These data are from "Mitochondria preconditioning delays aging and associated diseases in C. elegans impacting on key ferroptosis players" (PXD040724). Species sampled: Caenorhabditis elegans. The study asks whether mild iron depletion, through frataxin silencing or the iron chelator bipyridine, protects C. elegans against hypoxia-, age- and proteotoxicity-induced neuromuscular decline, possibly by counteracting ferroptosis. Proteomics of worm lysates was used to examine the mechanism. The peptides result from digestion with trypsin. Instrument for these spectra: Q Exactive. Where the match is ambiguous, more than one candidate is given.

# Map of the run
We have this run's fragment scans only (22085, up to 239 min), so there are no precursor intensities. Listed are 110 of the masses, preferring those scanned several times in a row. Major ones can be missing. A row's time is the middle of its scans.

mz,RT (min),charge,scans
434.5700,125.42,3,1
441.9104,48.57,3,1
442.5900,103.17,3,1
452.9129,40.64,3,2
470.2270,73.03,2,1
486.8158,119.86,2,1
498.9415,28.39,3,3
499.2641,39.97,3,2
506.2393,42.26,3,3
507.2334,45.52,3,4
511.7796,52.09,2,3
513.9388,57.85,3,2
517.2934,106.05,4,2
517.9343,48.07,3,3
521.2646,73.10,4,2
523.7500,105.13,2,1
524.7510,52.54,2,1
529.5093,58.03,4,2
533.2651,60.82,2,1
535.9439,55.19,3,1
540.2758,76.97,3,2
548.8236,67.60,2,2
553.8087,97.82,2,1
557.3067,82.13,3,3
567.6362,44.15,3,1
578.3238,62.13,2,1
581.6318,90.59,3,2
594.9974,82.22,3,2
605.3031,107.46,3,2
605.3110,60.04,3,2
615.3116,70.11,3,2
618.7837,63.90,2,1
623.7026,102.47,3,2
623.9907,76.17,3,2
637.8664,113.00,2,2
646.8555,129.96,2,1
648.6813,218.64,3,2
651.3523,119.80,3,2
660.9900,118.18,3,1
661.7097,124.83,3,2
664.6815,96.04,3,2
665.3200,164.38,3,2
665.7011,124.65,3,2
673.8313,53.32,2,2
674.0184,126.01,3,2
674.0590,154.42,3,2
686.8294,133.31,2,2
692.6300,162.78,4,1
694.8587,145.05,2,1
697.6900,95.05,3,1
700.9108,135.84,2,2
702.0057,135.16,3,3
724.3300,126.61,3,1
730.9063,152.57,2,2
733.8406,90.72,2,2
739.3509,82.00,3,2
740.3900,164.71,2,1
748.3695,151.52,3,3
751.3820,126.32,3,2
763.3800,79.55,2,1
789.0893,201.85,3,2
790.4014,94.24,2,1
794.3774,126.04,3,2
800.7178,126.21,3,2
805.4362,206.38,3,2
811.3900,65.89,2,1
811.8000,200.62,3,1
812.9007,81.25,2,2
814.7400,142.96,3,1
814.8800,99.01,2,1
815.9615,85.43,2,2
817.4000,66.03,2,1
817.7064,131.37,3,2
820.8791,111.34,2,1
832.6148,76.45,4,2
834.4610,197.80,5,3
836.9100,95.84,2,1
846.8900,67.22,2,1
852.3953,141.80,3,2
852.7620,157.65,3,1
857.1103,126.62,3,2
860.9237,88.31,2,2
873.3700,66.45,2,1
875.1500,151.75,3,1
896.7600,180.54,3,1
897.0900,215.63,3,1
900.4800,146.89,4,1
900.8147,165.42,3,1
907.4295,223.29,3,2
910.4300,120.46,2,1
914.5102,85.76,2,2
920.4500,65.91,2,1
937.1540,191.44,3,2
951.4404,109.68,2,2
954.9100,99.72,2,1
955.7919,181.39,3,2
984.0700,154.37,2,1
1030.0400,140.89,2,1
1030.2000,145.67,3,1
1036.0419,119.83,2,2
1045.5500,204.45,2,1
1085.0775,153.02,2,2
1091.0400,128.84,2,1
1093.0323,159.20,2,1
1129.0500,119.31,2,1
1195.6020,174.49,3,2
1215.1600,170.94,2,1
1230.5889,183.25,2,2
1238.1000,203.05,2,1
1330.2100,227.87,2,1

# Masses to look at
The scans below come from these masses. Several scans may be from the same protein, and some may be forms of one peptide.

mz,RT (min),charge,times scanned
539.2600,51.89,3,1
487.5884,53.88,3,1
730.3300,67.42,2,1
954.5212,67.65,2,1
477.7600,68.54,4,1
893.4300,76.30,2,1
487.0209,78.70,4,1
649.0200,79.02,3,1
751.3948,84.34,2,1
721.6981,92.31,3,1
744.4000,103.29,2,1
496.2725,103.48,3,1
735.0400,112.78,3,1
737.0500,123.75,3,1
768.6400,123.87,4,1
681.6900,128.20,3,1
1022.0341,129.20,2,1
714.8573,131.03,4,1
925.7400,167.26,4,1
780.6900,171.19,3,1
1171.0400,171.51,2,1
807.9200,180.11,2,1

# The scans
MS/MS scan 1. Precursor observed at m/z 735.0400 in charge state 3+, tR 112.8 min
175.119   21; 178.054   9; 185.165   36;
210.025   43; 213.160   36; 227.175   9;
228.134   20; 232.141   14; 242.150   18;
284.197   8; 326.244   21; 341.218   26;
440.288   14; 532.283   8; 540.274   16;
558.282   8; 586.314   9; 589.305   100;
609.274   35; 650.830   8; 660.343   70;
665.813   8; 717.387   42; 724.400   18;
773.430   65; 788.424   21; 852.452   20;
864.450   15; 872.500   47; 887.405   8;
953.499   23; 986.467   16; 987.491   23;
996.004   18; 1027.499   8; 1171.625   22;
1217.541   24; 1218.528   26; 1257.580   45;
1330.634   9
Peptide candidates: {"GMDAIGRGEVC(cam)AIVLAGGQATR with an M+1 precursor": 0.90}
From: Probable UDP-N-acetylglucosamine pyrophosphorylase (C36A4.4, Q18493)
Assigned peaks: 175.119 is y1, 185.165 is internal-IV-CO, 213.160 is internal-IV, 242.150 is internal-AIG, 284.197 is internal-AIV, 326.244 is internal-IVL, 341.218 is internal-VLAG, 532.283 is y5, 589.305 is y6, 609.274 is b12²⁺, 660.343 is y7, 665.813 is b13²⁺, 773.430 is y8, 872.500 is y9, 887.405 is b9, 986.467 is b10, 1217.541 is b12, 1330.634 is b13

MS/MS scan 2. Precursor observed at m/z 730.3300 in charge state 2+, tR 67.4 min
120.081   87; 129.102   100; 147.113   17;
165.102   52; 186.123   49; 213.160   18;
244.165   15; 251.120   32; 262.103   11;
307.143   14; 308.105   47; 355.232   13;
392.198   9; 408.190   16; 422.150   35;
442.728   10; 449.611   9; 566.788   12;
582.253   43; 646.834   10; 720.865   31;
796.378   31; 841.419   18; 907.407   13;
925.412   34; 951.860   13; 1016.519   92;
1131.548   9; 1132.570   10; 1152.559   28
Peptide candidates: {"FC(cam)NLETISSTC(cam)K": 0.99}
From: DUF281 domain-containing protein (C50F2.4, P91177)
Assigned peaks: 120.081 is imm F, 129.102 is y1-H2O, 147.113 is y1, 307.143 is y2, 308.105 is b2, 408.190 is y3, 422.150 is b3, 582.253 is y5, 796.378 is y7, 907.407 is y8-H2O, 925.412 is y8, 1152.559 is y10

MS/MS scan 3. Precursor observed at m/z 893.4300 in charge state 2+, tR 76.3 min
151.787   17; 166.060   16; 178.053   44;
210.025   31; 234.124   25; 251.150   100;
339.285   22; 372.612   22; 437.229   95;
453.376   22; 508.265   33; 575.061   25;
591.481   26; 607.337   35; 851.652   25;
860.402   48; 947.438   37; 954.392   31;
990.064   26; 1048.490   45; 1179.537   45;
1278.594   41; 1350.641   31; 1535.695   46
Peptide candidates: {"IHWAVMTSPGTEEATR": 0.90}
From: Probable UDP-N-acetylglucosamine pyrophosphorylase (C36A4.4, Q18493)
Assigned peaks: 251.150 is b2, 437.229 is b3, 508.265 is b4, 607.337 is b5, 860.402 is y8, 947.438 is y9, 1048.490 is y10, 1179.537 is y11, 1278.594 is y12, 1535.695 is y14

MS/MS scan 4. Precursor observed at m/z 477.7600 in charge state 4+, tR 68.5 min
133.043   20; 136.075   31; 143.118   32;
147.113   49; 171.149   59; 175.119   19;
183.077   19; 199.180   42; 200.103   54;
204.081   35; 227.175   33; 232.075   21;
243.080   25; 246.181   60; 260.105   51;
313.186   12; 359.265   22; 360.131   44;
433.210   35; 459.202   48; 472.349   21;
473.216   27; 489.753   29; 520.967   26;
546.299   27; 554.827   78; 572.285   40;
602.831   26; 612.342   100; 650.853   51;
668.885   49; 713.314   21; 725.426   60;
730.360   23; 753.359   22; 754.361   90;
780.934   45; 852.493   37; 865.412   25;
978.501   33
Peptide candidates: {"VC(cam)AQLIDGAKNEHLIVK": 0.90}
From: Small ribosomal subunit protein uS10 (rps-20, Q8WQA8)
Assigned peaks: 133.043 is imm C(cam), 147.113 is y1, 199.180 is internal-LI-CO, 200.103 is internal-AQ, 204.081 is internal-C(cam)A-CO, 227.175 is internal-LI, 232.075 is internal-C(cam)A, 246.181 is y2, 260.105 is b2, 313.186 is internal-AQL, 359.265 is y3, 360.131 is internal-C(cam)AQ, 459.202 is b4, 472.349 is y4, 473.216 is internal-C(cam)AQL, 554.827 is y10²⁺, 572.285 is b5, 612.342 is y11²⁺, 668.885 is y12²⁺, 725.426 is y13²⁺, 780.934 is y14-NH3²⁺, 852.493 is y7

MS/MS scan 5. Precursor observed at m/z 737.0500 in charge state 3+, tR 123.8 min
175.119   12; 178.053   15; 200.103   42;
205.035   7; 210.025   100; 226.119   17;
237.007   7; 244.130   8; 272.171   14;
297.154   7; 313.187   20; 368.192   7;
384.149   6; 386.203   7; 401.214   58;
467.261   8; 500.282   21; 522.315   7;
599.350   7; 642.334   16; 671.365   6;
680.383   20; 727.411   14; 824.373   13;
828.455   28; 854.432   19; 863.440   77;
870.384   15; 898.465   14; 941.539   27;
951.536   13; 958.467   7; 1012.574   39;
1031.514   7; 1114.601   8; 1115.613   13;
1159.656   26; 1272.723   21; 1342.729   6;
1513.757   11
Peptide candidates: {"GSVVAAPNGN(deam)GGLYSAISAHLPR": 0.65, "GSVVAAPN(deam)GNGGLYSAISAHLPR": 0.25}
From: Probable UDP-N-acetylglucosamine pyrophosphorylase (C36A4.4, Q18493)
Assigned peaks under the best match: 175.119 is y1, 226.119 is b3-H2O, 244.130 is b3, 272.171 is y2, 384.149 is internal-PNGN(deam), 467.261 is b6-H2O, 522.315 is y4, 671.365 is y13²⁺, 680.383 is y6, 854.432 is y17-NH3²⁺, 898.465 is y18²⁺, 951.536 is y9, 1114.601 is y10, 1513.757 is y15

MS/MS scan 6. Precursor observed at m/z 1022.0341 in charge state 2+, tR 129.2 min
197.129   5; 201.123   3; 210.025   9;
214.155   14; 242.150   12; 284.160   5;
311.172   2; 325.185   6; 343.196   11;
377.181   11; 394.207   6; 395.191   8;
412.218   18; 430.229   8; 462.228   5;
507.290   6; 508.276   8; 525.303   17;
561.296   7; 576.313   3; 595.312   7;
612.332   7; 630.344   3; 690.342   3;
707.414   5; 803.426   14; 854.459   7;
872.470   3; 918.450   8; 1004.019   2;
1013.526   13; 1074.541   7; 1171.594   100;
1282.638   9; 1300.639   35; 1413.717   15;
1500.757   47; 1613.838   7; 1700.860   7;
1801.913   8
Peptide candidates: {"QITSISIEPGVDIEVTRAD": 0.99}
From: Small ribosomal subunit protein uS10 (rps-20, Q8WQA8)
Assigned peaks: 201.123 is internal-SI, 214.155 is a2, 242.150 is b2, 325.185 is b3-H2O, 343.196 is b3, 412.218 is b4-H2O, 430.229 is b4, 462.228 is y4, 525.303 is b5-H2O, 561.296 is y5, 612.332 is b6-H2O, 630.344 is b6, 690.342 is y6, 803.426 is y7, 854.459 is b8-H2O, 872.470 is b8, 918.450 is y8, 1013.526 is precursor-NH3²⁺, 1074.541 is y10, 1171.594 is y11, 1282.638 is y12-H2O, 1300.639 is y12, 1413.717 is y13, 1500.757 is y14, 1613.838 is y15, 1700.860 is y16, 1801.913 is y17

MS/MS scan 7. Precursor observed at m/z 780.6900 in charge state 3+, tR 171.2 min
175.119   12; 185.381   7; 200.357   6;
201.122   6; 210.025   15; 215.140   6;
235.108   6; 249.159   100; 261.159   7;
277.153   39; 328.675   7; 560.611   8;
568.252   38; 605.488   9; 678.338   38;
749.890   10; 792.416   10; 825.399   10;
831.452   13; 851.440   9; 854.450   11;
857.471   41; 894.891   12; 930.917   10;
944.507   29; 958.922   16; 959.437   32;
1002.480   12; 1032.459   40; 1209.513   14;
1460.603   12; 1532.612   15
Peptide candidates: {"YLFGAGSIANHFFTMDFMDR": 0.90}
From: Probable UDP-N-acetylglucosamine pyrophosphorylase (C36A4.4, Q18493)
Assigned peaks: 175.119 is y1, 201.122 is internal-SI, 249.159 is a2, 261.159 is internal-LF, 277.153 is b2, 568.252 is y4, 894.891 is y15²⁺, 958.922 is y17²⁺, 1032.459 is y18²⁺, 1209.513 is y9, 1460.603 is y11

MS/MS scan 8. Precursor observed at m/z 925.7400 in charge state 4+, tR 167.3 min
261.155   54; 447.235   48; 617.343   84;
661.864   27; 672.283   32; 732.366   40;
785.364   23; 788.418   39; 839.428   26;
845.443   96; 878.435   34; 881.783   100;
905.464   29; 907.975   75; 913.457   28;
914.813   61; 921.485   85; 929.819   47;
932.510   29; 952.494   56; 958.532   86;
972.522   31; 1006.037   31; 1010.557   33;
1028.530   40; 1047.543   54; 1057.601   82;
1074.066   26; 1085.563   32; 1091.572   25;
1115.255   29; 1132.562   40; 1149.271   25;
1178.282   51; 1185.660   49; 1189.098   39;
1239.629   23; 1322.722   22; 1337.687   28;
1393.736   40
Peptide candidates: {"APSTAEDLKPVLDSQHFVQAELHQVILDGLWNK with an M+1 precursor": 0.90}
From: Probable UDP-N-acetylglucosamine pyrophosphorylase (C36A4.4, Q18493)
Assigned peaks: 261.155 is y2, 447.235 is y3, 617.343 is y5, 661.864 is y11²⁺, 672.283 is b7, 732.366 is y6, 785.364 is b8, 845.443 is y7, 913.457 is b9, 958.532 is y8, 1057.601 is y9, 1074.066 is y18²⁺, 1091.572 is b11-H2O, 1132.562 is b21²⁺, 1185.660 is y10, 1189.098 is b22²⁺, 1322.722 is y11, 1337.687 is b13, 1393.736 is y24²⁺

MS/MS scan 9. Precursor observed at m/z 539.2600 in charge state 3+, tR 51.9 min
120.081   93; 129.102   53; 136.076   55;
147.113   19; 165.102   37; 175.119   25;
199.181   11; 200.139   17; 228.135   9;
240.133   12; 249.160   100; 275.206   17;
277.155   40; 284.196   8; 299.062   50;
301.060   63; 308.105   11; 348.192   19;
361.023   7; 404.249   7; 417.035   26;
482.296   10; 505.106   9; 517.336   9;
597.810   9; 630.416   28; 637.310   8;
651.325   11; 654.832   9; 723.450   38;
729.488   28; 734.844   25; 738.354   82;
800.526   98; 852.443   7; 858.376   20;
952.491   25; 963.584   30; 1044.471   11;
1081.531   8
Relative to scan 2, the neutral mass is about 156.11 Da heavier. The peaks in common include that scan's b2. Shifted by that mass: scan 2's y5 to 738.354 (y6 here), y7 to 952.491 (y8 here), y8 to 1081.531 (y9 here).
Peptide candidates: {"FC(cam)NLETISSTC(cam)KR": 0.99}
From: DUF281 domain-containing protein (C50F2.4, P91177)
Assigned peaks: 120.081 is imm F, 175.119 is y1, 308.105 is b2, 597.810 is y10²⁺, 651.325 is y5, 654.832 is y11²⁺, 734.844 is y12²⁺, 738.354 is y6, 952.491 is y8, 1081.531 is y9

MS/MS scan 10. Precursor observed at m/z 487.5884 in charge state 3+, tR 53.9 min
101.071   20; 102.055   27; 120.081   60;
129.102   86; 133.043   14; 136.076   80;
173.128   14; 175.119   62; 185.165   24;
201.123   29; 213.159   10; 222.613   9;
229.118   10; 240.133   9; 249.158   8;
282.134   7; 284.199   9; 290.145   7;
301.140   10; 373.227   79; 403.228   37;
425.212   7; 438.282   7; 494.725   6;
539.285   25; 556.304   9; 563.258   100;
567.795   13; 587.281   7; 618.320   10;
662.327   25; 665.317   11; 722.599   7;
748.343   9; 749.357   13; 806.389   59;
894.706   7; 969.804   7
Peptide candidates: {"QKGELVGSVC(cam)LDR": 0.99}
From: Probable UDP-N-acetylglucosamine pyrophosphorylase (C36A4.4, Q18493)
Assigned peaks: 101.071 is a1, 102.055 is imm E, 133.043 is imm C(cam), 175.119 is y1, 185.165 is internal-LV-CO, 201.123 is internal-LD-CO, 213.159 is internal-LV, 229.118 is internal-LD, 240.133 is b2-NH3, 282.134 is y4²⁺, 290.145 is y2, 403.228 is y3, 425.212 is b4-H2O, 539.285 is b5-NH3, 556.304 is b5, 563.258 is y4, 662.327 is y5, 749.357 is y6, 806.389 is y7

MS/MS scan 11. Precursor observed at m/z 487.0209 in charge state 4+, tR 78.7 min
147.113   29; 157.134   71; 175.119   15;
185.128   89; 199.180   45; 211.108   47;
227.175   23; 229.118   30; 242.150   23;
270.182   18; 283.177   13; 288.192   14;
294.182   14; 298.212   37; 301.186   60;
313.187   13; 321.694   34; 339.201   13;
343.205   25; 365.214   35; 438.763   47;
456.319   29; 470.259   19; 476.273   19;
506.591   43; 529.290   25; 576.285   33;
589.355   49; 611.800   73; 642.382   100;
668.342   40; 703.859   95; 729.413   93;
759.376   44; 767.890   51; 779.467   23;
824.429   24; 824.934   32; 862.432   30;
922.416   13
Peptide candidates: {"IALLQALAGEREHQNPGK": 0.99}
From: Probable UDP-N-acetylglucosamine pyrophosphorylase (C36A4.4, Q18493)
Assigned peaks: 147.113 is y1, 157.134 is a2, 185.128 is b2, 199.180 is internal-LL-CO, 227.175 is internal-LL, 242.150 is internal-LQ, 283.177 is y3-H2O, 298.212 is b3, 301.186 is y3, 313.187 is internal-LQA, 576.285 is y10²⁺, 611.800 is y11²⁺, 668.342 is y12²⁺, 703.859 is y13²⁺, 759.376 is y14-NH3²⁺, 767.890 is y14²⁺, 824.429 is y15²⁺, 824.934 is y15²⁺ iso1

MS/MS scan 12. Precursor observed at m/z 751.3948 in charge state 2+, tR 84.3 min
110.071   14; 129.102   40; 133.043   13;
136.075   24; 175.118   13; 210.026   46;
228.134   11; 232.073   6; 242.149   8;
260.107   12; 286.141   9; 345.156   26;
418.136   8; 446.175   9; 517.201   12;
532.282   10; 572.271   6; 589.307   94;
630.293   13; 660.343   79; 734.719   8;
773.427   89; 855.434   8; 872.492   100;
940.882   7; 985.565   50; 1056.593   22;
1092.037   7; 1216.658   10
Peptide candidates: {"GEVC(cam)AIVLAGGQATR": 0.99}
From: Probable UDP-N-acetylglucosamine pyrophosphorylase (C36A4.4, Q18493)
Assigned peaks: 133.043 is imm C(cam), 175.118 is y1, 232.073 is internal-C(cam)A, 242.149 is internal-LAG, 260.107 is internal-VC(cam), 286.141 is b3, 446.175 is b4, 517.201 is b5, 532.282 is y5, 572.271 is y6-NH3, 589.307 is y6, 630.293 is b6, 660.343 is y7, 773.427 is y8, 872.492 is y9, 985.565 is y10, 1216.658 is y12

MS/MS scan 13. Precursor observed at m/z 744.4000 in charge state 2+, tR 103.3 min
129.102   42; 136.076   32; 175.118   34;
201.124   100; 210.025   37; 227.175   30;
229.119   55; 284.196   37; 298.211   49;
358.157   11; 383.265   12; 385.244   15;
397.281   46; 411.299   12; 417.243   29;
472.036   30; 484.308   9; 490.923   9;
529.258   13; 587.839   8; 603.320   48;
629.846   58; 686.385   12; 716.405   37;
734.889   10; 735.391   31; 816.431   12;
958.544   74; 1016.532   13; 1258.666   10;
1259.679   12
Peptide candidates: {"DLSNVNKLWLER with an M+1 precursor": 0.99}
From: Probable UDP-N-acetylglucosamine pyrophosphorylase (C36A4.4, Q18493)
Assigned peaks: 175.118 is y1, 201.124 is a2, 229.119 is b2, 417.243 is y3, 529.258 is b5, 603.320 is y4, 629.846 is y10²⁺, 686.385 is y11²⁺, 716.405 is y5, 734.889 is precursor-H2O²⁺, 735.391 is precursor-NH3²⁺, 958.544 is y7, 1258.666 is y10, 1259.679 is y10 iso1

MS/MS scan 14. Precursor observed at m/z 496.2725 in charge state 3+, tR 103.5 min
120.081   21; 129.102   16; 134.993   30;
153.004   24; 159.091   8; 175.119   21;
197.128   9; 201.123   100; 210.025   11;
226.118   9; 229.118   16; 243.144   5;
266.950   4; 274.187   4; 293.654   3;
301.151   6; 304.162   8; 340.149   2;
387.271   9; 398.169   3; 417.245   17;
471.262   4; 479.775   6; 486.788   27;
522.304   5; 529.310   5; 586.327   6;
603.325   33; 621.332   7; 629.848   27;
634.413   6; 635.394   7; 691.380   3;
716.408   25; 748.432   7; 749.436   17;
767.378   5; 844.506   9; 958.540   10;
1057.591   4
Peptide candidates: {"DLSNVNKLWLER": 0.99}
From: Probable UDP-N-acetylglucosamine pyrophosphorylase (C36A4.4, Q18493)
Assigned peaks: 159.091 is imm W, 175.119 is y1, 201.123 is a2, 229.118 is b2, 243.144 is internal-NK, 293.654 is y4-NH3²⁺, 301.151 is internal-SNV, 304.162 is y2, 417.245 is y3, 471.262 is y7-NH3²⁺, 479.775 is y7²⁺, 529.310 is y8²⁺, 586.327 is y9²⁺, 603.325 is y4, 621.332 is y10-NH3²⁺, 629.848 is y10²⁺, 716.408 is y5, 844.506 is y6, 958.540 is y7

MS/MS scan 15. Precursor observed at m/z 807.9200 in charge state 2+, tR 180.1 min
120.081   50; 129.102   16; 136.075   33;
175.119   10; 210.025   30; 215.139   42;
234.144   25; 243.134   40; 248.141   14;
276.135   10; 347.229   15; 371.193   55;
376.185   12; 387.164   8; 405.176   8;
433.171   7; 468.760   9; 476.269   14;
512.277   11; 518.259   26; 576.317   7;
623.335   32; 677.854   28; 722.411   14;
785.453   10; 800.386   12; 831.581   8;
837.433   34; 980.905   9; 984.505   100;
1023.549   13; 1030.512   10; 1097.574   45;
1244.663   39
Peptide candidates: {"LEQFIFDVFELSK": 0.99}
From: Probable UDP-N-acetylglucosamine pyrophosphorylase (C36A4.4, Q18493)
Assigned peaks: 120.081 is imm F, 129.102 is y1-H2O, 215.139 is a2, 234.144 is y2, 243.134 is b2, 248.141 is internal-QF-CO, 276.135 is internal-QF, 347.229 is y3, 371.193 is b3, 376.185 is internal-IFD, 387.164 is internal-EQF-H2O, 405.176 is internal-EQF, 476.269 is y4, 518.259 is b4, 623.335 is y5, 677.854 is y11-H2O²⁺, 722.411 is y6, 837.433 is y7, 984.505 is y8, 1097.574 is y9, 1244.663 is y10

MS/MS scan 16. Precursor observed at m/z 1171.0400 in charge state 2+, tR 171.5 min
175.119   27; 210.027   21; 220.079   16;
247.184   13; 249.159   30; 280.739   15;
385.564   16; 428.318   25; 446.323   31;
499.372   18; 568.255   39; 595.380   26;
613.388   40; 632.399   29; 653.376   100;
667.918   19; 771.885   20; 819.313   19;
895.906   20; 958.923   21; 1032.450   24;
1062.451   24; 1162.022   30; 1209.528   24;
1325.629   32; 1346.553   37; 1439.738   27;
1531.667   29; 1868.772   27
Peptide candidates: {"YLFGAGSIANHFFTMDFMDR with an M+1 precursor": 0.90}
From: Probable UDP-N-acetylglucosamine pyrophosphorylase (C36A4.4, Q18493)
Assigned peaks: 175.119 is y1, 249.159 is a2, 568.255 is y4, 958.923 is y17²⁺, 1032.450 is y18²⁺, 1062.451 is y8, 1162.022 is precursor-NH3²⁺, 1209.528 is y9, 1346.553 is y10, 1531.667 is y12

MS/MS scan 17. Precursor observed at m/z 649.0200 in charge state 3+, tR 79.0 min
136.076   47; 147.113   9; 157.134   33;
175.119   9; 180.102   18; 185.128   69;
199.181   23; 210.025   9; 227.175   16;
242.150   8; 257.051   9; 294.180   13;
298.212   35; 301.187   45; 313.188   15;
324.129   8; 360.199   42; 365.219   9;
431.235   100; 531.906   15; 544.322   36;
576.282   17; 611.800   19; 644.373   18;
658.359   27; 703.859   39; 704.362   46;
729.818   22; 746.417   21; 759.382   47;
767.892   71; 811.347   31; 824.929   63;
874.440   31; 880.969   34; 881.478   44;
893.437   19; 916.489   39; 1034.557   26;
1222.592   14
The same neutral mass as scan 11, in a different charge state and at about the same time. Shared peaks include that scan's b2, b3, y1, y3, y10²⁺, y11²⁺, y13²⁺ and y14²⁺.
Peptide candidates: {"IALLQALAGEREHQNPGK": 0.90}
From: Probable UDP-N-acetylglucosamine pyrophosphorylase (C36A4.4, Q18493)
Assigned peaks: 147.113 is y1, 157.134 is a2, 185.128 is b2, 242.150 is internal-LAG, 298.212 is b3, 301.187 is y3, 313.188 is internal-LQA, 576.282 is y10²⁺, 611.800 is y11²⁺, 703.859 is y13²⁺, 704.362 is y13²⁺ iso1, 759.382 is y14-NH3²⁺, 767.892 is y14²⁺, 880.969 is y16²⁺, 881.478 is y16²⁺ iso1, 916.489 is y17²⁺, 1222.592 is y11

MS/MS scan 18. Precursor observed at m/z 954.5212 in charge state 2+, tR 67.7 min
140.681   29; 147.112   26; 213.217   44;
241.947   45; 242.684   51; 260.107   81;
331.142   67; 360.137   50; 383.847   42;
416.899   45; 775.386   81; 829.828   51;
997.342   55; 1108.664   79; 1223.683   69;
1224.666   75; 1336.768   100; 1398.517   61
Peptide candidates: {"VC(cam)AQLIDGAKNEHLIVK": 0.90}
From: Small ribosomal subunit protein uS10 (rps-20, Q8WQA8)
Assigned peaks: 147.112 is y1, 260.107 is b2, 331.142 is b3, 360.137 is internal-C(cam)AQ, 775.386 is b14²⁺, 1108.664 is y10, 1223.683 is y11, 1336.768 is y12

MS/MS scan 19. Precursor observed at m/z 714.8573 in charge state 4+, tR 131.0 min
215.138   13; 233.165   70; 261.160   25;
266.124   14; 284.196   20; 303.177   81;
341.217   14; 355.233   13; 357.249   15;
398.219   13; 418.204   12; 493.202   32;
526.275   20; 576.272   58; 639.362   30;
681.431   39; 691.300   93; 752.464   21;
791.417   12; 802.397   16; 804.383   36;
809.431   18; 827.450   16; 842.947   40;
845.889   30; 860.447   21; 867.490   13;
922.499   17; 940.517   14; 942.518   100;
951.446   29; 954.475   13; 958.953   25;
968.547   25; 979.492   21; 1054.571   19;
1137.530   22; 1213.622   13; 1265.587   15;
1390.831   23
Peptide candidates: {"LFHQISTLNLSEAHQWFIDSADQR": 0.99}
From: Probable UDP-N-acetylglucosamine pyrophosphorylase (C36A4.4, Q18493)
Assigned peaks: 215.138 is internal-TL, 233.165 is a2, 261.160 is b2, 266.124 is internal-HQ, 303.177 is y2, 341.217 is internal-LNL, 398.219 is b3, 418.204 is y3, 526.275 is b4, 576.272 is y5, 639.362 is b5, 691.300 is y6, 804.383 is y7, 809.431 is b7-H2O, 827.450 is b7, 860.447 is b15²⁺, 940.517 is b8, 951.446 is y8, 958.953 is y16²⁺, 1054.571 is b9, 1137.530 is y9, 1265.587 is y10

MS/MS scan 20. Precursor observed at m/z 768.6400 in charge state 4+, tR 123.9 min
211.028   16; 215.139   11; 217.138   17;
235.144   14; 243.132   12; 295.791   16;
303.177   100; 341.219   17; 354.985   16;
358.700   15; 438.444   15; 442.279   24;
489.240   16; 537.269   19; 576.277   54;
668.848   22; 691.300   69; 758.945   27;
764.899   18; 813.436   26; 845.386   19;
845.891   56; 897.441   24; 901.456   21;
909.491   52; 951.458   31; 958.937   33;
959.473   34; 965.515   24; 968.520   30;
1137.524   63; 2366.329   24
Relative to scan 19, the neutral mass is about 215.13 Da heavier. The peaks in common include that scan's y2, y5, y6, y8, y9 and y16²⁺.
Peptide candidates: {"SKLFHQISTLNLSEAHQWFIDSADQR": 0.90}
From: Probable UDP-N-acetylglucosamine pyrophosphorylase (C36A4.4, Q18493)
Assigned peaks: 215.139 is internal-TL, 303.177 is y2, 341.219 is internal-LNL, 489.240 is y4, 576.277 is y5, 691.300 is y6, 845.386 is y14²⁺, 951.458 is y8, 958.937 is y16²⁺, 1137.524 is y9

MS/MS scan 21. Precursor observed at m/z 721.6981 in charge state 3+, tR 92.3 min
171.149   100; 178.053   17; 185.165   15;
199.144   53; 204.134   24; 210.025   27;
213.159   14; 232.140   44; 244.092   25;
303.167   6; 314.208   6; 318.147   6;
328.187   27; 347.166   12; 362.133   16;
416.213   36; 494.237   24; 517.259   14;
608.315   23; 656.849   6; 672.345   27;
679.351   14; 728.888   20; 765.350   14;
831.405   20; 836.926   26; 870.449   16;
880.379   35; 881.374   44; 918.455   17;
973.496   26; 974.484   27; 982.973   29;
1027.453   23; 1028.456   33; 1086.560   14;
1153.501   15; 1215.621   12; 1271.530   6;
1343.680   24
Peptide candidates: {"VVEYSELGAELAEQKTPDGK": 0.99}
From: Probable UDP-N-acetylglucosamine pyrophosphorylase (C36A4.4, Q18493)
Assigned peaks: 171.149 is a2, 199.144 is b2, 204.134 is y2, 328.187 is b3, 416.213 is y4, 517.259 is y5, 608.315 is y11²⁺, 672.345 is y13²⁺, 728.888 is y14²⁺, 836.926 is y16²⁺, 918.455 is y17²⁺, 973.496 is y9, 982.973 is y18²⁺, 1215.621 is y11, 1343.680 is y13

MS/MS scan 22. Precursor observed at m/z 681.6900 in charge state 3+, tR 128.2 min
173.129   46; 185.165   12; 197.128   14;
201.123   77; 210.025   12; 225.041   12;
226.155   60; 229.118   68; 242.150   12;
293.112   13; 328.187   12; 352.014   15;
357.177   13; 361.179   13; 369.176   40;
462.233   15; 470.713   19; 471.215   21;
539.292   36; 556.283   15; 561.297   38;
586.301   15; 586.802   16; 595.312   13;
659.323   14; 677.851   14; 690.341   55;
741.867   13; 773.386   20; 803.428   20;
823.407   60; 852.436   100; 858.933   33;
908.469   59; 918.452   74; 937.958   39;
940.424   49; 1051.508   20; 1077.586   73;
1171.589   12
The same neutral mass as scan 6, in a different charge state. Recurring here: that scan's b2, y4, y5, y6, y7, y8 and y11.
Peptide candidates: {"QITSISIEPGVDIEVTRAD": 0.90}
From: Small ribosomal subunit protein uS10 (rps-20, Q8WQA8)
Assigned peaks: 242.150 is b2, 328.187 is internal-VDI, 361.179 is y3, 369.176 is internal-PGVD, 462.233 is y4, 561.297 is y5, 586.301 is y11²⁺, 586.802 is y11²⁺ iso1, 690.341 is y6, 741.867 is y14-H2O²⁺, 803.428 is y7, 918.452 is y8, 1171.589 is y11

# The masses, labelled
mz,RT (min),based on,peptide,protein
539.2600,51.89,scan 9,FC(cam)NLETISSTC(cam)KR,C50F2.4
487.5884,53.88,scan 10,QKGELVGSVC(cam)LDR,C36A4.4
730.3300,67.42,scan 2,FC(cam)NLETISSTC(cam)K,C50F2.4
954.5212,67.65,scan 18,VC(cam)AQLIDGAKNEHLIVK,rps-20
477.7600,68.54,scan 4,VC(cam)AQLIDGAKNEHLIVK,rps-20
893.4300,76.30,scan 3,IHWAVMTSPGTEEATR,C36A4.4
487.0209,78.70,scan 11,IALLQALAGEREHQNPGK,C36A4.4
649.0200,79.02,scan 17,IALLQALAGEREHQNPGK,C36A4.4
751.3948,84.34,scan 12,GEVC(cam)AIVLAGGQATR,C36A4.4
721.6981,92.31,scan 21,VVEYSELGAELAEQKTPDGK,C36A4.4
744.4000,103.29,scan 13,DLSNVNKLWLER with an M+1 precursor,C36A4.4
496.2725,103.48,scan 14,DLSNVNKLWLER,C36A4.4
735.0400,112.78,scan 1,GMDAIGRGEVC(cam)AIVLAGGQATR with an M+1 precursor,C36A4.4
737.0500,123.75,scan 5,GSVVAAPNGN(deam)GGLYSAISAHLPR (uncertain),C36A4.4
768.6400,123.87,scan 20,SKLFHQISTLNLSEAHQWFIDSADQR,C36A4.4
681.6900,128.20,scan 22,QITSISIEPGVDIEVTRAD,rps-20
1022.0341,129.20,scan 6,QITSISIEPGVDIEVTRAD,rps-20
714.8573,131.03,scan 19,LFHQISTLNLSEAHQWFIDSADQR,C36A4.4
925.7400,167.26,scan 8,APSTAEDLKPVLDSQHFVQAELHQVILDGLWNK with an M+1 precursor,C36A4.4
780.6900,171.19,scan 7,YLFGAGSIANHFFTMDFMDR,C36A4.4
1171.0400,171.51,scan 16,YLFGAGSIANHFFTMDFMDR with an M+1 precursor,C36A4.4
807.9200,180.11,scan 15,LEQFIFDVFELSK,C36A4.4

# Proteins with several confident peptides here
- Scans 1, 3, 5, 7, 8, 10, 11, 12, 13, 14, 15, 16, 17, 19, 20 and 21: 13 peptides of Probable UDP-N-acetylglucosamine pyrophosphorylase (C36A4.4, Q18493). These scans cover residues 34-114, 144-177, 218-240, 285-297, 302-341, 378-390 and 423-434 of its 484 residues.
- Scans 2 and 9: 2 peptides of DUF281 domain-containing protein (C50F2.4, P91177). These scans cover residues 119-131 of its 185 residues.
- Scans 4, 6, 18 and 22: 2 peptides of Small ribosomal subunit protein uS10 (rps-20, Q8WQA8). These scans cover residues 34-50 and 99-117 of its 117 residues.